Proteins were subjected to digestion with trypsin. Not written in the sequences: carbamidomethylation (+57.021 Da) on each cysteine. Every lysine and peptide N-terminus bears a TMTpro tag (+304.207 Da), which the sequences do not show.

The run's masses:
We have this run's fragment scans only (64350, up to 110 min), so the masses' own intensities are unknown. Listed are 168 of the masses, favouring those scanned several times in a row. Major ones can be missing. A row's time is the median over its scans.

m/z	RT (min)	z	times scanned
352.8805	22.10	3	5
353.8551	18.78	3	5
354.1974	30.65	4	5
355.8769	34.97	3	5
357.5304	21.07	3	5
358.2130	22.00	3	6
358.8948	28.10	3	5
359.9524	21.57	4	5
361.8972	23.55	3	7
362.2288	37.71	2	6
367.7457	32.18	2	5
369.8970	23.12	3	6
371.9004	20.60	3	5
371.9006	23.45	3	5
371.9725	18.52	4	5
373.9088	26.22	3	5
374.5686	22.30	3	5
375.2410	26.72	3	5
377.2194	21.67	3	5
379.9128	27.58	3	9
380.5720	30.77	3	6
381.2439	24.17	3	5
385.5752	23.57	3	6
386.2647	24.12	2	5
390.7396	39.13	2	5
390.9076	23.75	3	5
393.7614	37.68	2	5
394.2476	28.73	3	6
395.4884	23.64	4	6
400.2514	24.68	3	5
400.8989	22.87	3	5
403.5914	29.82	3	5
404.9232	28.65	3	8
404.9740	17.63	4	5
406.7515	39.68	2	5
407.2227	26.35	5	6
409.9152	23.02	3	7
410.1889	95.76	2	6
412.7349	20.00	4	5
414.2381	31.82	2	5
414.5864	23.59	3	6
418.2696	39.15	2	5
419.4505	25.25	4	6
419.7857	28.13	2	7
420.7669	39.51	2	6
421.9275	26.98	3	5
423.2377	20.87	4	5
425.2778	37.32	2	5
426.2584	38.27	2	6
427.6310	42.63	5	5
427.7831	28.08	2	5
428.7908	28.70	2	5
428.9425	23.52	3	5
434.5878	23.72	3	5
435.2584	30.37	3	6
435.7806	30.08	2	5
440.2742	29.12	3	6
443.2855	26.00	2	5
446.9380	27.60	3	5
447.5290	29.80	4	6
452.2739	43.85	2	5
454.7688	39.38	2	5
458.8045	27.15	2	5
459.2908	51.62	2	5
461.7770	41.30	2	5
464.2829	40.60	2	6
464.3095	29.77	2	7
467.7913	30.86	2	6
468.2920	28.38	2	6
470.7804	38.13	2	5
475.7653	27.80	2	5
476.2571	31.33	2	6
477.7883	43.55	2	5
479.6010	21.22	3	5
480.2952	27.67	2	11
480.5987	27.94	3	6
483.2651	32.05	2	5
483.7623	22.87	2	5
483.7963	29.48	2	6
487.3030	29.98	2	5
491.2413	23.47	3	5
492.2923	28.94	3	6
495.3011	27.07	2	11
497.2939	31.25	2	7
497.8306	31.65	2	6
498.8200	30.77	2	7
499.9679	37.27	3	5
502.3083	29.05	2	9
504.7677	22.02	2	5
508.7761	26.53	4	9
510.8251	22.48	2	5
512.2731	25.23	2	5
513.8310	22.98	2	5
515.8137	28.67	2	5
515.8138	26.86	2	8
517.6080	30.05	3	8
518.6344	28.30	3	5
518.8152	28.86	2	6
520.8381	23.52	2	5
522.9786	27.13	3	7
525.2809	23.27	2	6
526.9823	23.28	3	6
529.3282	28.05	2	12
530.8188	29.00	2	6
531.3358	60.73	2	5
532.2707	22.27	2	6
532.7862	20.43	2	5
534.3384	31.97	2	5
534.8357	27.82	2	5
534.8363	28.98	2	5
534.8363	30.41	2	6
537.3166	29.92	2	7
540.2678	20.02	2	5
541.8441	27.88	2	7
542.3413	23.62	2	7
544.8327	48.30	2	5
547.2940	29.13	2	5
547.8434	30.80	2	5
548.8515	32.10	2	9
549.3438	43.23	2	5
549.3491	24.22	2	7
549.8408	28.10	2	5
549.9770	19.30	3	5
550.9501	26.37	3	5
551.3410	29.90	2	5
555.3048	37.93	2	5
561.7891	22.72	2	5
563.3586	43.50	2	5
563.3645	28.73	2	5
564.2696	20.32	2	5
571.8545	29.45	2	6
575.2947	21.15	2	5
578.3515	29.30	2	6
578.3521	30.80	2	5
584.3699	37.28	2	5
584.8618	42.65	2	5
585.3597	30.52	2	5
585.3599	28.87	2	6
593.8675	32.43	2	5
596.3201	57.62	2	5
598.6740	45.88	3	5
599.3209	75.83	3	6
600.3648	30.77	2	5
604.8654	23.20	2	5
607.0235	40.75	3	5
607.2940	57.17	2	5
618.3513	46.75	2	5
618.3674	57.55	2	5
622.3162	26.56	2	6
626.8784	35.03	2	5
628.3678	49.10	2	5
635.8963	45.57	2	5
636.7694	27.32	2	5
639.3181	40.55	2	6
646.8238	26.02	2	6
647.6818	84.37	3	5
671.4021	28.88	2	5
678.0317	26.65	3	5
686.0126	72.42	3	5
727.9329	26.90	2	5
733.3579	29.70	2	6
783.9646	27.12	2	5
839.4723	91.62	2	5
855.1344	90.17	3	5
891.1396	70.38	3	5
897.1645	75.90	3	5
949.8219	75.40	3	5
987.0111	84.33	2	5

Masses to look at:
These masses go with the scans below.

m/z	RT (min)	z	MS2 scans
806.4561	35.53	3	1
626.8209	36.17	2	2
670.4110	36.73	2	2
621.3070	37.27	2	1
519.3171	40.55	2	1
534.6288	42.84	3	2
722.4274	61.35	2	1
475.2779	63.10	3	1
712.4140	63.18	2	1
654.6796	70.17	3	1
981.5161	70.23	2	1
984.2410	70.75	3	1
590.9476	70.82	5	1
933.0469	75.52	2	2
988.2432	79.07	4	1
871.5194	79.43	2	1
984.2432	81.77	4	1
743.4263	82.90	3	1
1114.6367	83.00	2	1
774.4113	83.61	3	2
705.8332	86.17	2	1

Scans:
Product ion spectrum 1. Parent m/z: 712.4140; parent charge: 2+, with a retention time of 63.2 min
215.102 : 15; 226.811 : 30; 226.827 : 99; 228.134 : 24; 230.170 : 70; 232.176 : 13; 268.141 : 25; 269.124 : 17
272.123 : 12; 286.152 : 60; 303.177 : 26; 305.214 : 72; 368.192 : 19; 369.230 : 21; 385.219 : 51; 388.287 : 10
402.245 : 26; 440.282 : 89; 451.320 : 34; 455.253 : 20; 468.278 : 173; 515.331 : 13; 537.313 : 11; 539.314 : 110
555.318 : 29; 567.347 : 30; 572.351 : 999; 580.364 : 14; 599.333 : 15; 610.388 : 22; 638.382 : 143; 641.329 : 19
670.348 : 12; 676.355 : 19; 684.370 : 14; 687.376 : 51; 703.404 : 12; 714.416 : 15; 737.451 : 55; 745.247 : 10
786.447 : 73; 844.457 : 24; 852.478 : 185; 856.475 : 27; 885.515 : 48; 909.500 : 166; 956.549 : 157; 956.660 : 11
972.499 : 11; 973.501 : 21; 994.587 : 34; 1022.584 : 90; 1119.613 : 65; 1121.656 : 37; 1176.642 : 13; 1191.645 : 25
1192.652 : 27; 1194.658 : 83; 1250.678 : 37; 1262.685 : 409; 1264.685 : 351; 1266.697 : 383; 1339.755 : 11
Peptide matches:
1. YAVVDGIVQR | firm
Explained peaks:
572.351 y5
852.478 b5
468.278 b1
909.500 b6
956.549 y9
638.382 b3
539.314 b2
1022.584 b7
440.282 a1
786.447 y7
305.214 cleaved tag
286.152 y2-NH3
737.451 b4
687.376 y6
385.219 y3-NH3
885.515 y8
1121.656 b8
994.587 a7
402.245 y3
303.177 y2
228.134 int VQ
610.388 a3
215.102 int VD
515.331 y4
670.348 y6-NH3
272.123 int VDG
703.404 p-H2O^2

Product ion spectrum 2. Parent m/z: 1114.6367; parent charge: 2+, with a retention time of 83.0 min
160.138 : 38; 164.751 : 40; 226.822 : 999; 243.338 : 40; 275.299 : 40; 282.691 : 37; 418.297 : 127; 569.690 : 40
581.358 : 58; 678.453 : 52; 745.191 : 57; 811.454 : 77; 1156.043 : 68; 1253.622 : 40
Peptide matches:
1. LYTEPTDEIALLNK | good
Explained peaks:
418.297 b1
811.454 b4
581.358 b2
678.453 y3
1253.622 b8

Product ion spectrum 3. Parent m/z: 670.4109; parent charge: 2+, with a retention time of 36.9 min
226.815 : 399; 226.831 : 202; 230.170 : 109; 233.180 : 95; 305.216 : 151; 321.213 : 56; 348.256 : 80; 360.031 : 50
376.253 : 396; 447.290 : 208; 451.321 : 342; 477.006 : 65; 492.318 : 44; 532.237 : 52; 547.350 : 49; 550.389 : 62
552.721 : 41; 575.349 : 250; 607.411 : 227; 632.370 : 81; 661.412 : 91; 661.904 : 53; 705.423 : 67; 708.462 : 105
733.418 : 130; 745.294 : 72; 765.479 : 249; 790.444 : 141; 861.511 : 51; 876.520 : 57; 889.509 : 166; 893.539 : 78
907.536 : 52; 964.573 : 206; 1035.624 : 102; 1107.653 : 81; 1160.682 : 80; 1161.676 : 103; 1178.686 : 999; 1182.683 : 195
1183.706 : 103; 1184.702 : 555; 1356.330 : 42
Peptide matches:
1. AAQGTGVK | firm
Explained peaks:
376.253 b1
451.321 y1
575.349 b3
765.479 y5
607.411 y3
447.290 b2
964.573 y7
889.509 b7
305.216 cleaved tag
790.444 b6
733.418 b5
708.462 y4
661.412 p-H2O^2
632.370 b4
348.256 a1
893.539 y6
705.423 a5
550.389 y2
876.520 y6-NH3
661.904 p-NH3^2
861.511 a7
547.350 a3

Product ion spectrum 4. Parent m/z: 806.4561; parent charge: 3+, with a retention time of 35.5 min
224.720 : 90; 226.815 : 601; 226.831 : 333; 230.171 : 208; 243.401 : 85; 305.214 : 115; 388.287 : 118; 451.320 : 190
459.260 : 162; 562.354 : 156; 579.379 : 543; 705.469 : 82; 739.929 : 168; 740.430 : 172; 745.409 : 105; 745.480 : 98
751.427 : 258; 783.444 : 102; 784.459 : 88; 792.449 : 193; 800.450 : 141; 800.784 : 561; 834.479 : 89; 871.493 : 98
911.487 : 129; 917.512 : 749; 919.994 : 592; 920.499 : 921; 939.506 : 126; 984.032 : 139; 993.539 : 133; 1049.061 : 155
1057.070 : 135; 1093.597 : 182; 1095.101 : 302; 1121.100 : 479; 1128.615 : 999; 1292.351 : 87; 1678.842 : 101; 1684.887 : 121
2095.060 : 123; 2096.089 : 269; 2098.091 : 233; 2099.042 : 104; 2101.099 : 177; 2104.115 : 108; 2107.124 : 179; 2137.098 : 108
Peptide matches:
1. IRNNDKESTGDQK | firm
Explained peaks:
920.499 b11^2 M+1
917.512 b5
919.994 b11^2
800.784 p-NH3^3
579.379 y2
751.427 y4
451.320 y1
740.430 b7^2 M+1
739.929 b7^2
459.260 b5^2
562.354 y2-NH3
800.450 p-H2O^3
984.032 b12^2
911.487 b11-NH3^2
939.506 y6
305.214 cleaved tag
783.444 b8^2

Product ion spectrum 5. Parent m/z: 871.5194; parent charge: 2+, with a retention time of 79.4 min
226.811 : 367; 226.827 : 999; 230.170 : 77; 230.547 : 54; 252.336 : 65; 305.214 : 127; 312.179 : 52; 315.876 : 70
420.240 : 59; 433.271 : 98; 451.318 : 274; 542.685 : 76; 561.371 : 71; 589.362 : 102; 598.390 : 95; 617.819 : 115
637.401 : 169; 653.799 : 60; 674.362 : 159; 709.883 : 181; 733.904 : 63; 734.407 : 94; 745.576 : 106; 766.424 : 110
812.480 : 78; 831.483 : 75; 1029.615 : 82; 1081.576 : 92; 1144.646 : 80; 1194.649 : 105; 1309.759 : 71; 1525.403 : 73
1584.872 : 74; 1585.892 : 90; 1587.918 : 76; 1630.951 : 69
Peptide matches:
1. QGVIEVVDFK | firm
Explained peaks:
451.318 y1
305.214 cleaved tag
589.362 b3
433.271 b1
598.390 y2
1029.615 b7
1144.646 b8
812.480 y4
831.483 b5
1309.759 y9
561.371 a3

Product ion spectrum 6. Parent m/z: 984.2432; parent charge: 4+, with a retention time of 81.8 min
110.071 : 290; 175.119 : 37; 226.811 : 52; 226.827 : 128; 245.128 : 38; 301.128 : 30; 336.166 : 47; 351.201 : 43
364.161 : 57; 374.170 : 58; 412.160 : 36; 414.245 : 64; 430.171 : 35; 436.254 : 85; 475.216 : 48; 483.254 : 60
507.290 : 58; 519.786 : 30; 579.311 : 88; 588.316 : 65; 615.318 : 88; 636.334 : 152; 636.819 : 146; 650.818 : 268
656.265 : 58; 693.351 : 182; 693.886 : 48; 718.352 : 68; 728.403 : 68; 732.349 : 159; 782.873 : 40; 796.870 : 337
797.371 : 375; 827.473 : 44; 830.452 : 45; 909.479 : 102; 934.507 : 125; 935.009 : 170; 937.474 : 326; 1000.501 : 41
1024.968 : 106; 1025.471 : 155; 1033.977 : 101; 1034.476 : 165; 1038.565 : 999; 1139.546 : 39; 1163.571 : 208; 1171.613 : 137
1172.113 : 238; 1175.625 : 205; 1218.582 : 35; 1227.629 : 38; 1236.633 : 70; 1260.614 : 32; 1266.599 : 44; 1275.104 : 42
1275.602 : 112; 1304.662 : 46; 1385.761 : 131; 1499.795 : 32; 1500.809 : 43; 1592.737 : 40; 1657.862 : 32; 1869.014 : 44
Peptide matches:
1. MAEGPFPEHYEPFETPLGTNPLHPNVISNPAAR | firm
Explained peaks:
1038.565 y10
797.371 b11^2 M+1
796.870 b11^2
937.474 b6
110.071 H immonium
650.818 b9^2
1172.113 y22^2 M+1
1163.571 b8
1175.625 y11
693.351 b4
935.009 y18^2 M+1
1034.476 b15^2 M+1
732.349 b10^2
1025.471 b15-H2O^2 M+1
636.334 b3
1171.613 y22^2
1385.761 y13
934.507 y18^2
1275.602 b20^2 M+1
1024.968 b15-H2O^2
909.479 a6
1033.977 b15^2
615.318 y6
579.311 y11-H2O^2
436.254 b1
728.403 y7
588.316 y11^2
414.245 y4
483.254 int PLGTN
507.290 b2
656.265 int PEHYE
374.170 int FPE
364.161 int PEH
475.216 int PFET
827.473 y8
1500.809 y14 M+1
1275.104 b20^2
1592.737 b11
1227.629 y23-NH3^2
245.128 int PF
175.119 y1
412.160 int EHY-H2O
430.171 int EHY
1657.862 y16
1499.795 y14
301.128 int HY
519.786 y10^2

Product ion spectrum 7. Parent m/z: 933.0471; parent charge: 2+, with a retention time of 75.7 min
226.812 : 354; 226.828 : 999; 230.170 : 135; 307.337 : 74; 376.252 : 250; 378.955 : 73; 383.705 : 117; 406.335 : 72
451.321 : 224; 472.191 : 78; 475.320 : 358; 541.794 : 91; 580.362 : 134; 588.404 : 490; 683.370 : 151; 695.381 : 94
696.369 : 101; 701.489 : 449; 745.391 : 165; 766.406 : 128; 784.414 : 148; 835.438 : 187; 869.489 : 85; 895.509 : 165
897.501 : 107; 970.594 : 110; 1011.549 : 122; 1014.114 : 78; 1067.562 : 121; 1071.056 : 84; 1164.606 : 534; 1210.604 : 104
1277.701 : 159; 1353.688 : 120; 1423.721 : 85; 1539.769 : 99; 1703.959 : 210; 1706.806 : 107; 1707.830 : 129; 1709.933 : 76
Peptide matches:
1. AVLLPGDLSDEK | firm
Explained peaks:
1164.606 y8
588.404 b3
701.489 b4
475.320 b2
376.252 b1
451.321 y1
895.509 y5
1277.701 y9
580.362 y2
1067.562 y7
970.594 b7
695.381 y3

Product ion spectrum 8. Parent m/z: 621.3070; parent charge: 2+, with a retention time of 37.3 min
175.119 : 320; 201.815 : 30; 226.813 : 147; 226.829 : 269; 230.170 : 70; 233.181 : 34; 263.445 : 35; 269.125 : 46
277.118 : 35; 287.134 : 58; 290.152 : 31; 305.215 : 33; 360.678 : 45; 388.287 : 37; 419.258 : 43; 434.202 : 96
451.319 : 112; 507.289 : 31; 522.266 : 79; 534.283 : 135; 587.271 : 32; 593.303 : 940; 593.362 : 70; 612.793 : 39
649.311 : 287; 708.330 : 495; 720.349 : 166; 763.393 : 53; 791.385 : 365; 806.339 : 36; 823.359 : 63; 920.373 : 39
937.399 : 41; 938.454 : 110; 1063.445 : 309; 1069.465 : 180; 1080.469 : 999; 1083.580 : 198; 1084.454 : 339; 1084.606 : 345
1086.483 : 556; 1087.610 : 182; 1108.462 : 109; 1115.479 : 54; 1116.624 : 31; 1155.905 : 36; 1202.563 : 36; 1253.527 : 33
Peptide matches:
1. NDDAAFER | firm
Explained peaks:
593.303 y5
708.330 y6
791.385 b5
175.119 y1
649.311 b3
720.349 b4
534.283 b2
938.454 b6
434.202 y3-NH3
522.266 y4
823.359 y7
287.134 y2-NH3
763.393 a5
419.258 b1
612.793 p-NH3^2
277.118 int FE
305.215 cleaved tag
290.152 int AAF

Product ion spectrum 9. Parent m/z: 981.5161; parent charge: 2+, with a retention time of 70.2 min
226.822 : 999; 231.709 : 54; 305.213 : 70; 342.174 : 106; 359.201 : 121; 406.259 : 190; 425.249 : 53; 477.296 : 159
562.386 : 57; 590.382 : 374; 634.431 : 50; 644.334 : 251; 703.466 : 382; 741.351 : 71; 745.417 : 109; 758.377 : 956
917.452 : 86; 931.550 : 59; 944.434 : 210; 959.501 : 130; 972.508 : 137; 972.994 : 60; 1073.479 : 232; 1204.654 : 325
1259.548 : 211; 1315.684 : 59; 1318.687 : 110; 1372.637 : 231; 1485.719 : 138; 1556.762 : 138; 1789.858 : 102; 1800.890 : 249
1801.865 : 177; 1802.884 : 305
Peptide matches:
1. TALLWEADNPSTPSR | firm
Explained peaks:
758.377 y7
703.466 b4
590.382 b3
1204.654 b8
644.334 y6
1073.479 y10
1372.637 y12
1259.548 y11
944.434 y9
406.259 b1
477.296 b2
1485.719 y13
1556.762 y14
972.508 p-H2O^2
359.201 y3
1318.687 b9
342.174 y3-NH3
741.351 y7-NH3
305.213 cleaved tag
972.994 p-NH3^2
562.386 a3

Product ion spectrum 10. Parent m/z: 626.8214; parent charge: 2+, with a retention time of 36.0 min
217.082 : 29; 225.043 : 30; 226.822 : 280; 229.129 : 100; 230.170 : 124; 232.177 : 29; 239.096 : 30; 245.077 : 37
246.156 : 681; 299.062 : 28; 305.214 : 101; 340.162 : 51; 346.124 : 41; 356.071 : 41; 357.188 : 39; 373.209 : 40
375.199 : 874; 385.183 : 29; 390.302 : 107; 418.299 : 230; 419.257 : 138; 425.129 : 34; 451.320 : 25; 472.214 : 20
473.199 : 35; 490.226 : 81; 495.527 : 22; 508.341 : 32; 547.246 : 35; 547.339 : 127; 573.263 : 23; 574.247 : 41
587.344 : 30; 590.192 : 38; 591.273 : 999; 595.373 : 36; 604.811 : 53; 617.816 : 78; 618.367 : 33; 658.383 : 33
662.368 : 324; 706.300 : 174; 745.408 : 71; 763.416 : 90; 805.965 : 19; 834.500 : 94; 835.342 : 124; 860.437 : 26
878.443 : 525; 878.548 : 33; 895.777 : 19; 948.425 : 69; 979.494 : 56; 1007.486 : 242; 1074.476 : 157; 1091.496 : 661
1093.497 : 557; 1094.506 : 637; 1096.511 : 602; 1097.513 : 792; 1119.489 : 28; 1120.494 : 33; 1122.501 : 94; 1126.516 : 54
Peptide matches:
1. IEDTDEAR | firm
Explained peaks:
591.273 y5
375.199 y3
246.156 y2
878.443 b5
662.368 b3
1007.486 b6
418.299 b1
706.300 y6
547.339 b2
835.342 y7
390.302 a1
305.214 cleaved tag
229.129 y2-NH3
763.416 b4
490.226 y4
617.816 p-H2O^2
745.408 b4-H2O
979.494 a6
346.124 int EDT
574.247 y5-NH3
357.188 y3-H2O
245.077 int ED
473.199 y4-NH3
217.082 int DT
860.437 b5-H2O
573.263 y5-H2O
472.214 y4-H2O
Probable co-eluting peptide: NPAASGK, charge 2, m/z 626.88; its peaks: y1 451.320, y2 508.341, b3 587.344, y3 595.373, b4 658.383, y6 834.500

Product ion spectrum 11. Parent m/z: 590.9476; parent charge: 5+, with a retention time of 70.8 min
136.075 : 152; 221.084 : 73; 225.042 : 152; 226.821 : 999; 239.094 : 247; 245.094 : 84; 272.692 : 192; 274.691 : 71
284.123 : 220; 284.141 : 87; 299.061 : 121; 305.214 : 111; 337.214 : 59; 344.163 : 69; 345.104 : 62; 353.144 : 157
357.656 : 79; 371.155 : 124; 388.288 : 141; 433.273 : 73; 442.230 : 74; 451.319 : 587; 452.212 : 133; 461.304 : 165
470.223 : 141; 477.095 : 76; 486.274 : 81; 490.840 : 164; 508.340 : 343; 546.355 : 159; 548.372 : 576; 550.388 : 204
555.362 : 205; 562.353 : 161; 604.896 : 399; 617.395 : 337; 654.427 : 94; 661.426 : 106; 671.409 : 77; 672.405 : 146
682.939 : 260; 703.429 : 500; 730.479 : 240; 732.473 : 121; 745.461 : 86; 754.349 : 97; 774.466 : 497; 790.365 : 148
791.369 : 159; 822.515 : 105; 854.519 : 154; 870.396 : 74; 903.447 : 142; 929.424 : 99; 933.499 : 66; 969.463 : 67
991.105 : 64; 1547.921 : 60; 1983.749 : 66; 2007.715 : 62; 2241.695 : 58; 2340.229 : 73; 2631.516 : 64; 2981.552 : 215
Peptide matches:
1. GVELAPGESVPM[+15.9949]VGVVEKPK | firm
Explained peaks:
451.319 y1
548.372 y2
703.429 b4
774.466 b5
604.896 y5^2
682.939 y7^2
284.123 int PGE
555.362 y4^2
461.304 b2
490.840 y3^2
562.353 a3
546.355 y4-H2O^2
854.519 y10^2
470.223 int PGESV
371.155 int PGES
732.473 y8^2
305.214 cleaved tag
822.515 y10-CH4SO^2
654.427 y6^2
274.691 y2^2
344.163 int VPM[+15.9949]

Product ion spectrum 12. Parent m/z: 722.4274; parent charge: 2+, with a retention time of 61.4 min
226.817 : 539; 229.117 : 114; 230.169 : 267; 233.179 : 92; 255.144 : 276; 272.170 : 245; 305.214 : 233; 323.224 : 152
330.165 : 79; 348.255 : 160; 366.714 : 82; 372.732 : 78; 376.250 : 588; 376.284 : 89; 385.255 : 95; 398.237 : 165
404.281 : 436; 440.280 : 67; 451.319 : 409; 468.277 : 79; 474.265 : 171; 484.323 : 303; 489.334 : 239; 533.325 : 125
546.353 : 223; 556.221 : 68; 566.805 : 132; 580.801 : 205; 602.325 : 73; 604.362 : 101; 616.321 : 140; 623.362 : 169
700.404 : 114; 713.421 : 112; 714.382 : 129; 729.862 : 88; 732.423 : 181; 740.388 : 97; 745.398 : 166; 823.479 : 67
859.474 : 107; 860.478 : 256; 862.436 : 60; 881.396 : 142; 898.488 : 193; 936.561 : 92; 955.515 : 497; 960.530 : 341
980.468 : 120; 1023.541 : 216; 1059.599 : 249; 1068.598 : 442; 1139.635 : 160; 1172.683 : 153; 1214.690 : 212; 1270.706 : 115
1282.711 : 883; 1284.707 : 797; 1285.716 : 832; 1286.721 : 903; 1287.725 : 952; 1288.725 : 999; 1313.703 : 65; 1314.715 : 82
Peptide matches:
1. ALGPTSEVLPR | firm
Explained peaks:
376.250 b1
955.515 y9
1068.598 y10
960.530 b7
484.323 y4
255.144 y2-NH3
1059.599 b8
272.170 y2
489.334 b2
305.214 cleaved tag
546.353 b3
898.488 y8
348.255 a1
1172.683 b9
700.404 y6
713.421 p-H2O^2
385.255 y3
Probable co-eluting peptide: LDAQQYHALTVGDK, charge 3, m/z 723.07; its peaks: y1 451.319, b2 533.325, b3 604.362, y3 623.362, b4 732.423, y5 823.479, b5 860.478, y6 936.561, b6 1023.541

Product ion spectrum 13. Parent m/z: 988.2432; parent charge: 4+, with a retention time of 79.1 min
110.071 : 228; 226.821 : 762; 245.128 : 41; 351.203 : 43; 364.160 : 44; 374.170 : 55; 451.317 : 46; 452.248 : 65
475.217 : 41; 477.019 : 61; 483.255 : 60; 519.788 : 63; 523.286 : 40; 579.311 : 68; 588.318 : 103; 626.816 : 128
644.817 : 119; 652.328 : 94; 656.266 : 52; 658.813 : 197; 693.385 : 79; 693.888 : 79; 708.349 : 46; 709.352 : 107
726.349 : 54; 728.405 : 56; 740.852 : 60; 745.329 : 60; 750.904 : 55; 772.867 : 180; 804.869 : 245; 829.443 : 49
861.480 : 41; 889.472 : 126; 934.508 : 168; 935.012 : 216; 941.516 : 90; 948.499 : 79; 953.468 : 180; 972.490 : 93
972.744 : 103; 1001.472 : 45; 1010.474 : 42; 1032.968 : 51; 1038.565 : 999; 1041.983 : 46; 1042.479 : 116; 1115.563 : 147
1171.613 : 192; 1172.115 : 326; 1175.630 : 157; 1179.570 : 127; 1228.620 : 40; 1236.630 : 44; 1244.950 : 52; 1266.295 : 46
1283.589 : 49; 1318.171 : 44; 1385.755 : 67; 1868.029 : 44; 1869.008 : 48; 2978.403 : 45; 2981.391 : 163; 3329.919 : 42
Against scan 6, the neutral mass is about 16.00 Da heavier. Recurring here: that scan's y7, y10, y10^2, y11, y11^2, y13, y18^2 and y22^2. Moved by the same mass: scan 6's b1 to 452.248, b2 to 523.286, b3 to 652.328, b4 to 709.352, b6 to 953.468.
Peptide matches:
1. M[+15.9949]AEGPFPEHYEPFETPLGTNPLHPNVISNPAAR | good
Explained peaks:
1038.565 y10
1172.115 y22^2 M+1
804.869 b11^2
110.071 H immonium
935.012 y18^2 M+1
658.813 b9^2
1171.613 y22^2
953.468 b6
934.508 y18^2
1175.630 y11
1115.563 b8-CH4SO
1179.570 b8
889.472 b6-CH4SO
709.352 b4
588.318 y11^2
652.328 b3
941.516 y9
693.888 y13^2 M+1
693.385 y13^2
579.311 y11-H2O^2
1385.755 y13
452.248 b1
519.788 y10^2
483.255 int PLGTN
728.405 y7
374.170 int FPE
656.266 int PEHYE
1032.968 b15-H2O^2
829.443 y16^2
1041.983 b15^2
1868.029 y18
364.160 int PEH
475.217 int PFET
245.128 int PF
523.286 b2

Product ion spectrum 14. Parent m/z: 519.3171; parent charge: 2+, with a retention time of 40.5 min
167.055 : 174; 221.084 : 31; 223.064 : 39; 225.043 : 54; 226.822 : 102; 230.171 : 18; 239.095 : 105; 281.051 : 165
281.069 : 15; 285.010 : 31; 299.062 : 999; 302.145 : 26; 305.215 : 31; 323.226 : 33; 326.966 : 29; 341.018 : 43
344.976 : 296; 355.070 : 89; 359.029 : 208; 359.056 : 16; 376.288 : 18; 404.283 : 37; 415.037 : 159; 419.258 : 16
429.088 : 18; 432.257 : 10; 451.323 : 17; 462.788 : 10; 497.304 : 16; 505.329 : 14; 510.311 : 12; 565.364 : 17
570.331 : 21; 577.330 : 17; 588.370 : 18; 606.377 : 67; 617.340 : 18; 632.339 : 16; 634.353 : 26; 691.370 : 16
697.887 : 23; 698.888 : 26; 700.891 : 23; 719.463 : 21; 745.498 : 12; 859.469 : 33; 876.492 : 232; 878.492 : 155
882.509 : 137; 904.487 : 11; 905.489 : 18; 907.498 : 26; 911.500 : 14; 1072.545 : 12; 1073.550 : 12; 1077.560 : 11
Peptide matches:
1. VTTISGR | good
Explained peaks:
606.377 b3
404.283 b1
305.215 cleaved tag
302.145 y3-NH3
634.353 y6
719.463 b4
588.370 b3-H2O
376.288 a1
505.329 b2
510.311 p-H2O^2
432.257 y4

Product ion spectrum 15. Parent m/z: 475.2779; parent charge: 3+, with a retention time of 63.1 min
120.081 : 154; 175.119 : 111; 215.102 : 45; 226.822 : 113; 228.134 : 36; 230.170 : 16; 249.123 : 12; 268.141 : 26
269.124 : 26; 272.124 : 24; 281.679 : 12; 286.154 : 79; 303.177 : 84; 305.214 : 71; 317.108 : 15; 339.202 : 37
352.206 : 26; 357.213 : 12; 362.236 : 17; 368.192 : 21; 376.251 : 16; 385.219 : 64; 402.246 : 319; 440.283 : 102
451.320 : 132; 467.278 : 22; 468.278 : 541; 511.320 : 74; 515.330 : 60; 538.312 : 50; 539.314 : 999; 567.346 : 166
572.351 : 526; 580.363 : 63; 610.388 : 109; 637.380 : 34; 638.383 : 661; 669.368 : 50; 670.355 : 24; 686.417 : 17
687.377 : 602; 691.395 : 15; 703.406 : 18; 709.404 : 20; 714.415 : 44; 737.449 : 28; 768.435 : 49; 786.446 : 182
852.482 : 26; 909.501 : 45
Same neutral mass as scan 1, in a different charge state and at about the same time. Recurring here: that scan's b5, b6, y2, y3, y4, y5, y6 and y7.
Peptide matches:
1. YAVVDGIVQR | firm
Explained peaks:
539.314 b2
638.383 b3
687.377 y6
468.278 b1
572.351 y5
402.246 y3
786.446 y7
175.119 y1
610.388 a3
440.283 a1
303.177 y2
286.154 y2-NH3
511.320 a2
305.214 cleaved tag
385.219 y3-NH3
515.330 y4
669.368 y6-H2O
768.435 y7-H2O
909.501 b6
215.102 int VD
228.134 int VQ
737.449 b4
852.482 b5
272.124 int VDG
670.355 y6-NH3

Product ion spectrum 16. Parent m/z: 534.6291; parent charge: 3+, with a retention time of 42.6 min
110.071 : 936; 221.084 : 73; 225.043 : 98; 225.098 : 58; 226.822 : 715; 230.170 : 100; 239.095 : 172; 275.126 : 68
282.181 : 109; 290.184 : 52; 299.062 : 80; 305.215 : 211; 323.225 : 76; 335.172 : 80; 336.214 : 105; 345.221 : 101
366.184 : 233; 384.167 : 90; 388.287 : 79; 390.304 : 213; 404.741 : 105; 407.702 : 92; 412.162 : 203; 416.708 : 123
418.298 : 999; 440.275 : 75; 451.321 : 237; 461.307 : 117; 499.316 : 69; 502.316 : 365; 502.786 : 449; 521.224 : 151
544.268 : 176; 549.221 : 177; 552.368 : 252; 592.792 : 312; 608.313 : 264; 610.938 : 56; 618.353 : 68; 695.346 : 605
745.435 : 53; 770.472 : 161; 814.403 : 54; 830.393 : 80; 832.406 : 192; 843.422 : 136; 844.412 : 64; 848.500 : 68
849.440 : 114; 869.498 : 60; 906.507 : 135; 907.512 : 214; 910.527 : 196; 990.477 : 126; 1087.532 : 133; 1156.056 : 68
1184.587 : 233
Peptide matches:
1. IPPGTHSGQTFR | firm
Explained peaks:
418.298 b1
110.071 H immonium
695.346 y6
592.792 y11^2
608.313 y5
1184.587 y11
390.304 a1
305.215 cleaved tag
832.406 y7
544.268 y10^2
770.472 b5
1087.532 y10
990.477 y9
416.708 y7^2
407.702 y7-H2O^2
225.098 int HS
814.403 y7-H2O

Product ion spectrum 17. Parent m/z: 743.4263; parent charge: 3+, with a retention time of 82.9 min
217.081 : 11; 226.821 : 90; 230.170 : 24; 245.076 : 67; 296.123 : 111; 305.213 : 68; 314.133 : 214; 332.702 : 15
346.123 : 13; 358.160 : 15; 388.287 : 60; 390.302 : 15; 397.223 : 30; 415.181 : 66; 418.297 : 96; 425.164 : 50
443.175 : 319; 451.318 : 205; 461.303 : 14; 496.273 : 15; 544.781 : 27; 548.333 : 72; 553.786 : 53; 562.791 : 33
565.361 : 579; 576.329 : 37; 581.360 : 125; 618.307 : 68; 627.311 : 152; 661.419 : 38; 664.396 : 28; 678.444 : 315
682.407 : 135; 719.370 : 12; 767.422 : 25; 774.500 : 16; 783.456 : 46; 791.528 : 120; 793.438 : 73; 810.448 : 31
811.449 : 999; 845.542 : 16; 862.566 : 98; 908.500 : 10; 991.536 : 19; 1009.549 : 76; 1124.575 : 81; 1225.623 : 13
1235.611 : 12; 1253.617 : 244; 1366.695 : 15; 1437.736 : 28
Same neutral mass as scan 2, at another charge and at about the same time. The peaks in common include that scan's b1, b2, b4, b8 and y3.
Peptide matches:
1. LYTEPTDEIALLNK | firm
Explained peaks:
811.449 b4
565.361 y2
443.175 int EPTD
678.444 y3
1253.617 b8
314.133 int PTD
451.318 y1
682.407 b3
581.360 b2
791.528 y4
296.123 int PTD-H2O
862.566 y5
418.297 b1
1124.575 b7
1009.549 b6
793.438 b4-H2O
548.333 y2-NH3
305.213 cleaved tag
245.076 int DE
783.456 a4
661.419 y3-NH3
664.396 b3-H2O
1437.736 b10
991.536 b6-H2O
845.542 y5-NH3
774.500 y4-NH3
390.302 a1
1366.695 b9
358.160 int DEI
346.123 int TDE
1225.623 a8
1235.611 b8-H2O
217.081 int TD
908.500 b5

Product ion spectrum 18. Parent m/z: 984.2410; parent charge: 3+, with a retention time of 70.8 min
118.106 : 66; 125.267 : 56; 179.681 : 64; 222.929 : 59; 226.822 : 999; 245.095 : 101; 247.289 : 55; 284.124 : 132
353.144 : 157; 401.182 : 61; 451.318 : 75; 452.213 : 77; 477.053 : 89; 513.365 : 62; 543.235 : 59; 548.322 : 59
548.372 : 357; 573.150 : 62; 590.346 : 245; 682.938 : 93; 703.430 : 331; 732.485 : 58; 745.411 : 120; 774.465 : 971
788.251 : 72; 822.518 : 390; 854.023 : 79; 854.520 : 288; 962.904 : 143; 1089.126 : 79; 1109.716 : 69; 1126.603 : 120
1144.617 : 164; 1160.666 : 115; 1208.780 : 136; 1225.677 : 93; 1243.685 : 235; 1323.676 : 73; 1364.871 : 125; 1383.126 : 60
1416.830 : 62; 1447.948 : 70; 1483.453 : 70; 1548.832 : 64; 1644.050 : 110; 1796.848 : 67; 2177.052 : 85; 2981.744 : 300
Same neutral mass as scan 11, in a different charge state and at about the same time. The peaks in common include scan 11's b4, b5, y1, y2, y7^2 and y10^2.
Peptide matches:
1. GVELAPGESVPM[+15.9949]VGVVEKPK | firm
Explained peaks:
774.465 b5
822.518 y10-CH4SO^2
548.372 y2
703.430 b4
854.520 y10^2
590.346 b3
1243.685 b10
1144.617 b9
962.904 p-CH4SO^3
1208.780 y5
284.124 int PGE
1364.871 y7
1126.603 b9-H2O
245.095 int PM[+15.9949]
1225.677 b10-H2O
682.938 y7^2
1089.126 y15^2
451.318 y1
1109.716 y4
401.182 int PM[+15.9949]VG

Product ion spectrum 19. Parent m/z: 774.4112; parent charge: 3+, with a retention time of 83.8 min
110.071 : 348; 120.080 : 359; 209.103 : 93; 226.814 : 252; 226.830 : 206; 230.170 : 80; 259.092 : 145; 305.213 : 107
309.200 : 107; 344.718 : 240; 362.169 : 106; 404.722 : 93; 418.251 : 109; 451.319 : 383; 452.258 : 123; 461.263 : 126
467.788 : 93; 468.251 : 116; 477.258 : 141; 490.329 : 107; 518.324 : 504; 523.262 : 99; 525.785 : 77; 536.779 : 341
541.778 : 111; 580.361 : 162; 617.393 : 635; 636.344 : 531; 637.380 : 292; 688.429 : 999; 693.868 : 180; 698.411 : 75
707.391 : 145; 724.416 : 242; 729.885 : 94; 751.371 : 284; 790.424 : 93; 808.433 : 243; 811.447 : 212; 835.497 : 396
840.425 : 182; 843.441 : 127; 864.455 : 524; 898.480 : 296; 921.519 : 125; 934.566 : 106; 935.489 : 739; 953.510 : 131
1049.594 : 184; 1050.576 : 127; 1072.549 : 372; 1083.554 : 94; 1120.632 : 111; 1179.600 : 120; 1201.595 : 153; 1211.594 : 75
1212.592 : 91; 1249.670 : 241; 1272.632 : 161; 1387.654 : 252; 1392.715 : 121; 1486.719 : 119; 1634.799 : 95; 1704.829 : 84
Peptide matches:
1. GGVVAFVDAEHALDINYAR | firm
Explained peaks:
688.429 b5
935.489 y8
617.393 b4
636.344 y5
864.455 y7
518.324 b3
835.497 b6
1072.549 y9
120.080 F immonium
110.071 H immonium
536.779 y9^2
751.371 y6
1387.654 y12
1249.670 b10
1049.594 b8
693.868 b11^2
1272.632 y11
1201.595 y10
843.441 b14^2
1486.719 y13
468.251 y8^2
1120.632 b9
305.213 cleaved tag
490.329 a3
934.566 b7
362.169 int FVD
523.262 y4
209.103 int HA
1704.829 y15

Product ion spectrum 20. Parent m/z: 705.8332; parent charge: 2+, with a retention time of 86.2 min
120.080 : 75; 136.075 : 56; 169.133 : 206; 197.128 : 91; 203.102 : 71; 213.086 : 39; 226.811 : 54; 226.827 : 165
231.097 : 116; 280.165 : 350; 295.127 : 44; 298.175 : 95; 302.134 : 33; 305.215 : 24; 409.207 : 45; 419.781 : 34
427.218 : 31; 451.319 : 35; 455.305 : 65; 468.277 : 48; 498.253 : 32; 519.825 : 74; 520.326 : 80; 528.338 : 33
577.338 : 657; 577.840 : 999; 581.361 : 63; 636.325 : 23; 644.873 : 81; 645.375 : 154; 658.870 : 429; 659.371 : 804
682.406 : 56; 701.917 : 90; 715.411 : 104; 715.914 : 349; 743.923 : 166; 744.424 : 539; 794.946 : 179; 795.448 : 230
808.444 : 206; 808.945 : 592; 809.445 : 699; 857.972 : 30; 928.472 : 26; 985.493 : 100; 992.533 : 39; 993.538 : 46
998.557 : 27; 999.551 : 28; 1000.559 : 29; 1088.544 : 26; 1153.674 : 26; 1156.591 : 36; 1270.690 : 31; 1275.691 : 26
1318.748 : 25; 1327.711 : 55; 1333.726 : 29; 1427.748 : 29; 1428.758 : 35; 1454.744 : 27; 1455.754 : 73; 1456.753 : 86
Peptide matches:
1. YITMDGMFE | fair
Explained peaks:
985.493 b6
120.080 F immonium
581.361 b2
136.075 Y immonium
682.406 b3
468.277 b1
295.127 y2
928.472 b5
305.215 cleaved tag

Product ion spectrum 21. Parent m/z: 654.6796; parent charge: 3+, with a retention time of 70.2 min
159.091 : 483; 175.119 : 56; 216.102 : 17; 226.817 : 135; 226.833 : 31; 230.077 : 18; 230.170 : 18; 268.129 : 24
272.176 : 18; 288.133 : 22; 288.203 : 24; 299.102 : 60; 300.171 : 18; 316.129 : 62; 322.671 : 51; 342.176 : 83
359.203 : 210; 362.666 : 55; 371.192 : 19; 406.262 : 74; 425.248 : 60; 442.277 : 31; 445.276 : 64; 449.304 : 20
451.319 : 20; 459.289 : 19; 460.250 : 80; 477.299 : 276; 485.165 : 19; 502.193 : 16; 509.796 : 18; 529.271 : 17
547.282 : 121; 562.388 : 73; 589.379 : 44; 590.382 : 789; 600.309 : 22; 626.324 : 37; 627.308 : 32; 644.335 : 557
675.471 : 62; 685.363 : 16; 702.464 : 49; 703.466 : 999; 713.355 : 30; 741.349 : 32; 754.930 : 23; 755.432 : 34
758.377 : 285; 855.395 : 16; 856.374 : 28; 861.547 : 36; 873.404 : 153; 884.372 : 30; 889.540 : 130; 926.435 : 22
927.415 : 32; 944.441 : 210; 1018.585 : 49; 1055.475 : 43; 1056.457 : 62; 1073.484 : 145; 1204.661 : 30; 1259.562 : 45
Same neutral mass as scan 9, in a different charge state and at about the same time. Recurring here: scan 9's b4, b8, y3, y6, y7, y9, y10 and y11.
Peptide matches:
1. TALLWEADNPSTPSR | firm
Explained peaks:
703.466 b4
590.382 b3
644.335 y6
159.091 W immonium
758.377 y7
477.299 b2
944.441 y9
359.203 y3
873.404 y8
1073.484 y10
889.540 b5
547.282 y5
342.176 y3-NH3
460.250 y4
406.262 b1
562.388 a3
1056.457 y10-NH3
316.129 int WE
675.471 a4
175.119 y1
322.671 y6^2
1018.585 b6
1259.562 y11
1055.475 y10-H2O
626.324 y6-H2O
861.547 a5
927.415 y9-NH3
627.308 y6-NH3
741.349 y7-NH3
1204.661 b8
856.374 y8-NH3
926.435 y9-H2O
288.133 int WE-CO
449.304 a2
459.289 b2-H2O
300.171 int LW
272.176 int LW-CO
230.077 int DN
529.271 y5-H2O
855.395 y8-H2O
502.193 int WEAD

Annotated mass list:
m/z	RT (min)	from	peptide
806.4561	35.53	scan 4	IRNNDKESTGDQK
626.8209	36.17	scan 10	IEDTDEAR
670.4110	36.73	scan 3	AAQGTGVK
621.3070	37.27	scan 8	NDDAAFER
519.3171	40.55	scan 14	VTTISGR
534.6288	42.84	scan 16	IPPGTHSGQTFR
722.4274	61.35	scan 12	ALGPTSEVLPR
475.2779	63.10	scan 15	YAVVDGIVQR
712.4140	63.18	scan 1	YAVVDGIVQR
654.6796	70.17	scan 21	TALLWEADNPSTPSR
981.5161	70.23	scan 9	TALLWEADNPSTPSR
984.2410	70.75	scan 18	GVELAPGESVPM[+15.9949]VGVVEKPK
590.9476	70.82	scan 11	GVELAPGESVPM[+15.9949]VGVVEKPK
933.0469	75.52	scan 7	AVLLPGDLSDEK
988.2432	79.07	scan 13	M[+15.9949]AEGPFPEHYEPFETPLGTNPLHPNVISNPAAR
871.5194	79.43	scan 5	QGVIEVVDFK
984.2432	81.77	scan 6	MAEGPFPEHYEPFETPLGTNPLHPNVISNPAAR
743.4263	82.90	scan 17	LYTEPTDEIALLNK
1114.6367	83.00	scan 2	LYTEPTDEIALLNK
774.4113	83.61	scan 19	GGVVAFVDAEHALDINYAR
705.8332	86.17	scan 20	YITMDGMFE (uncertain)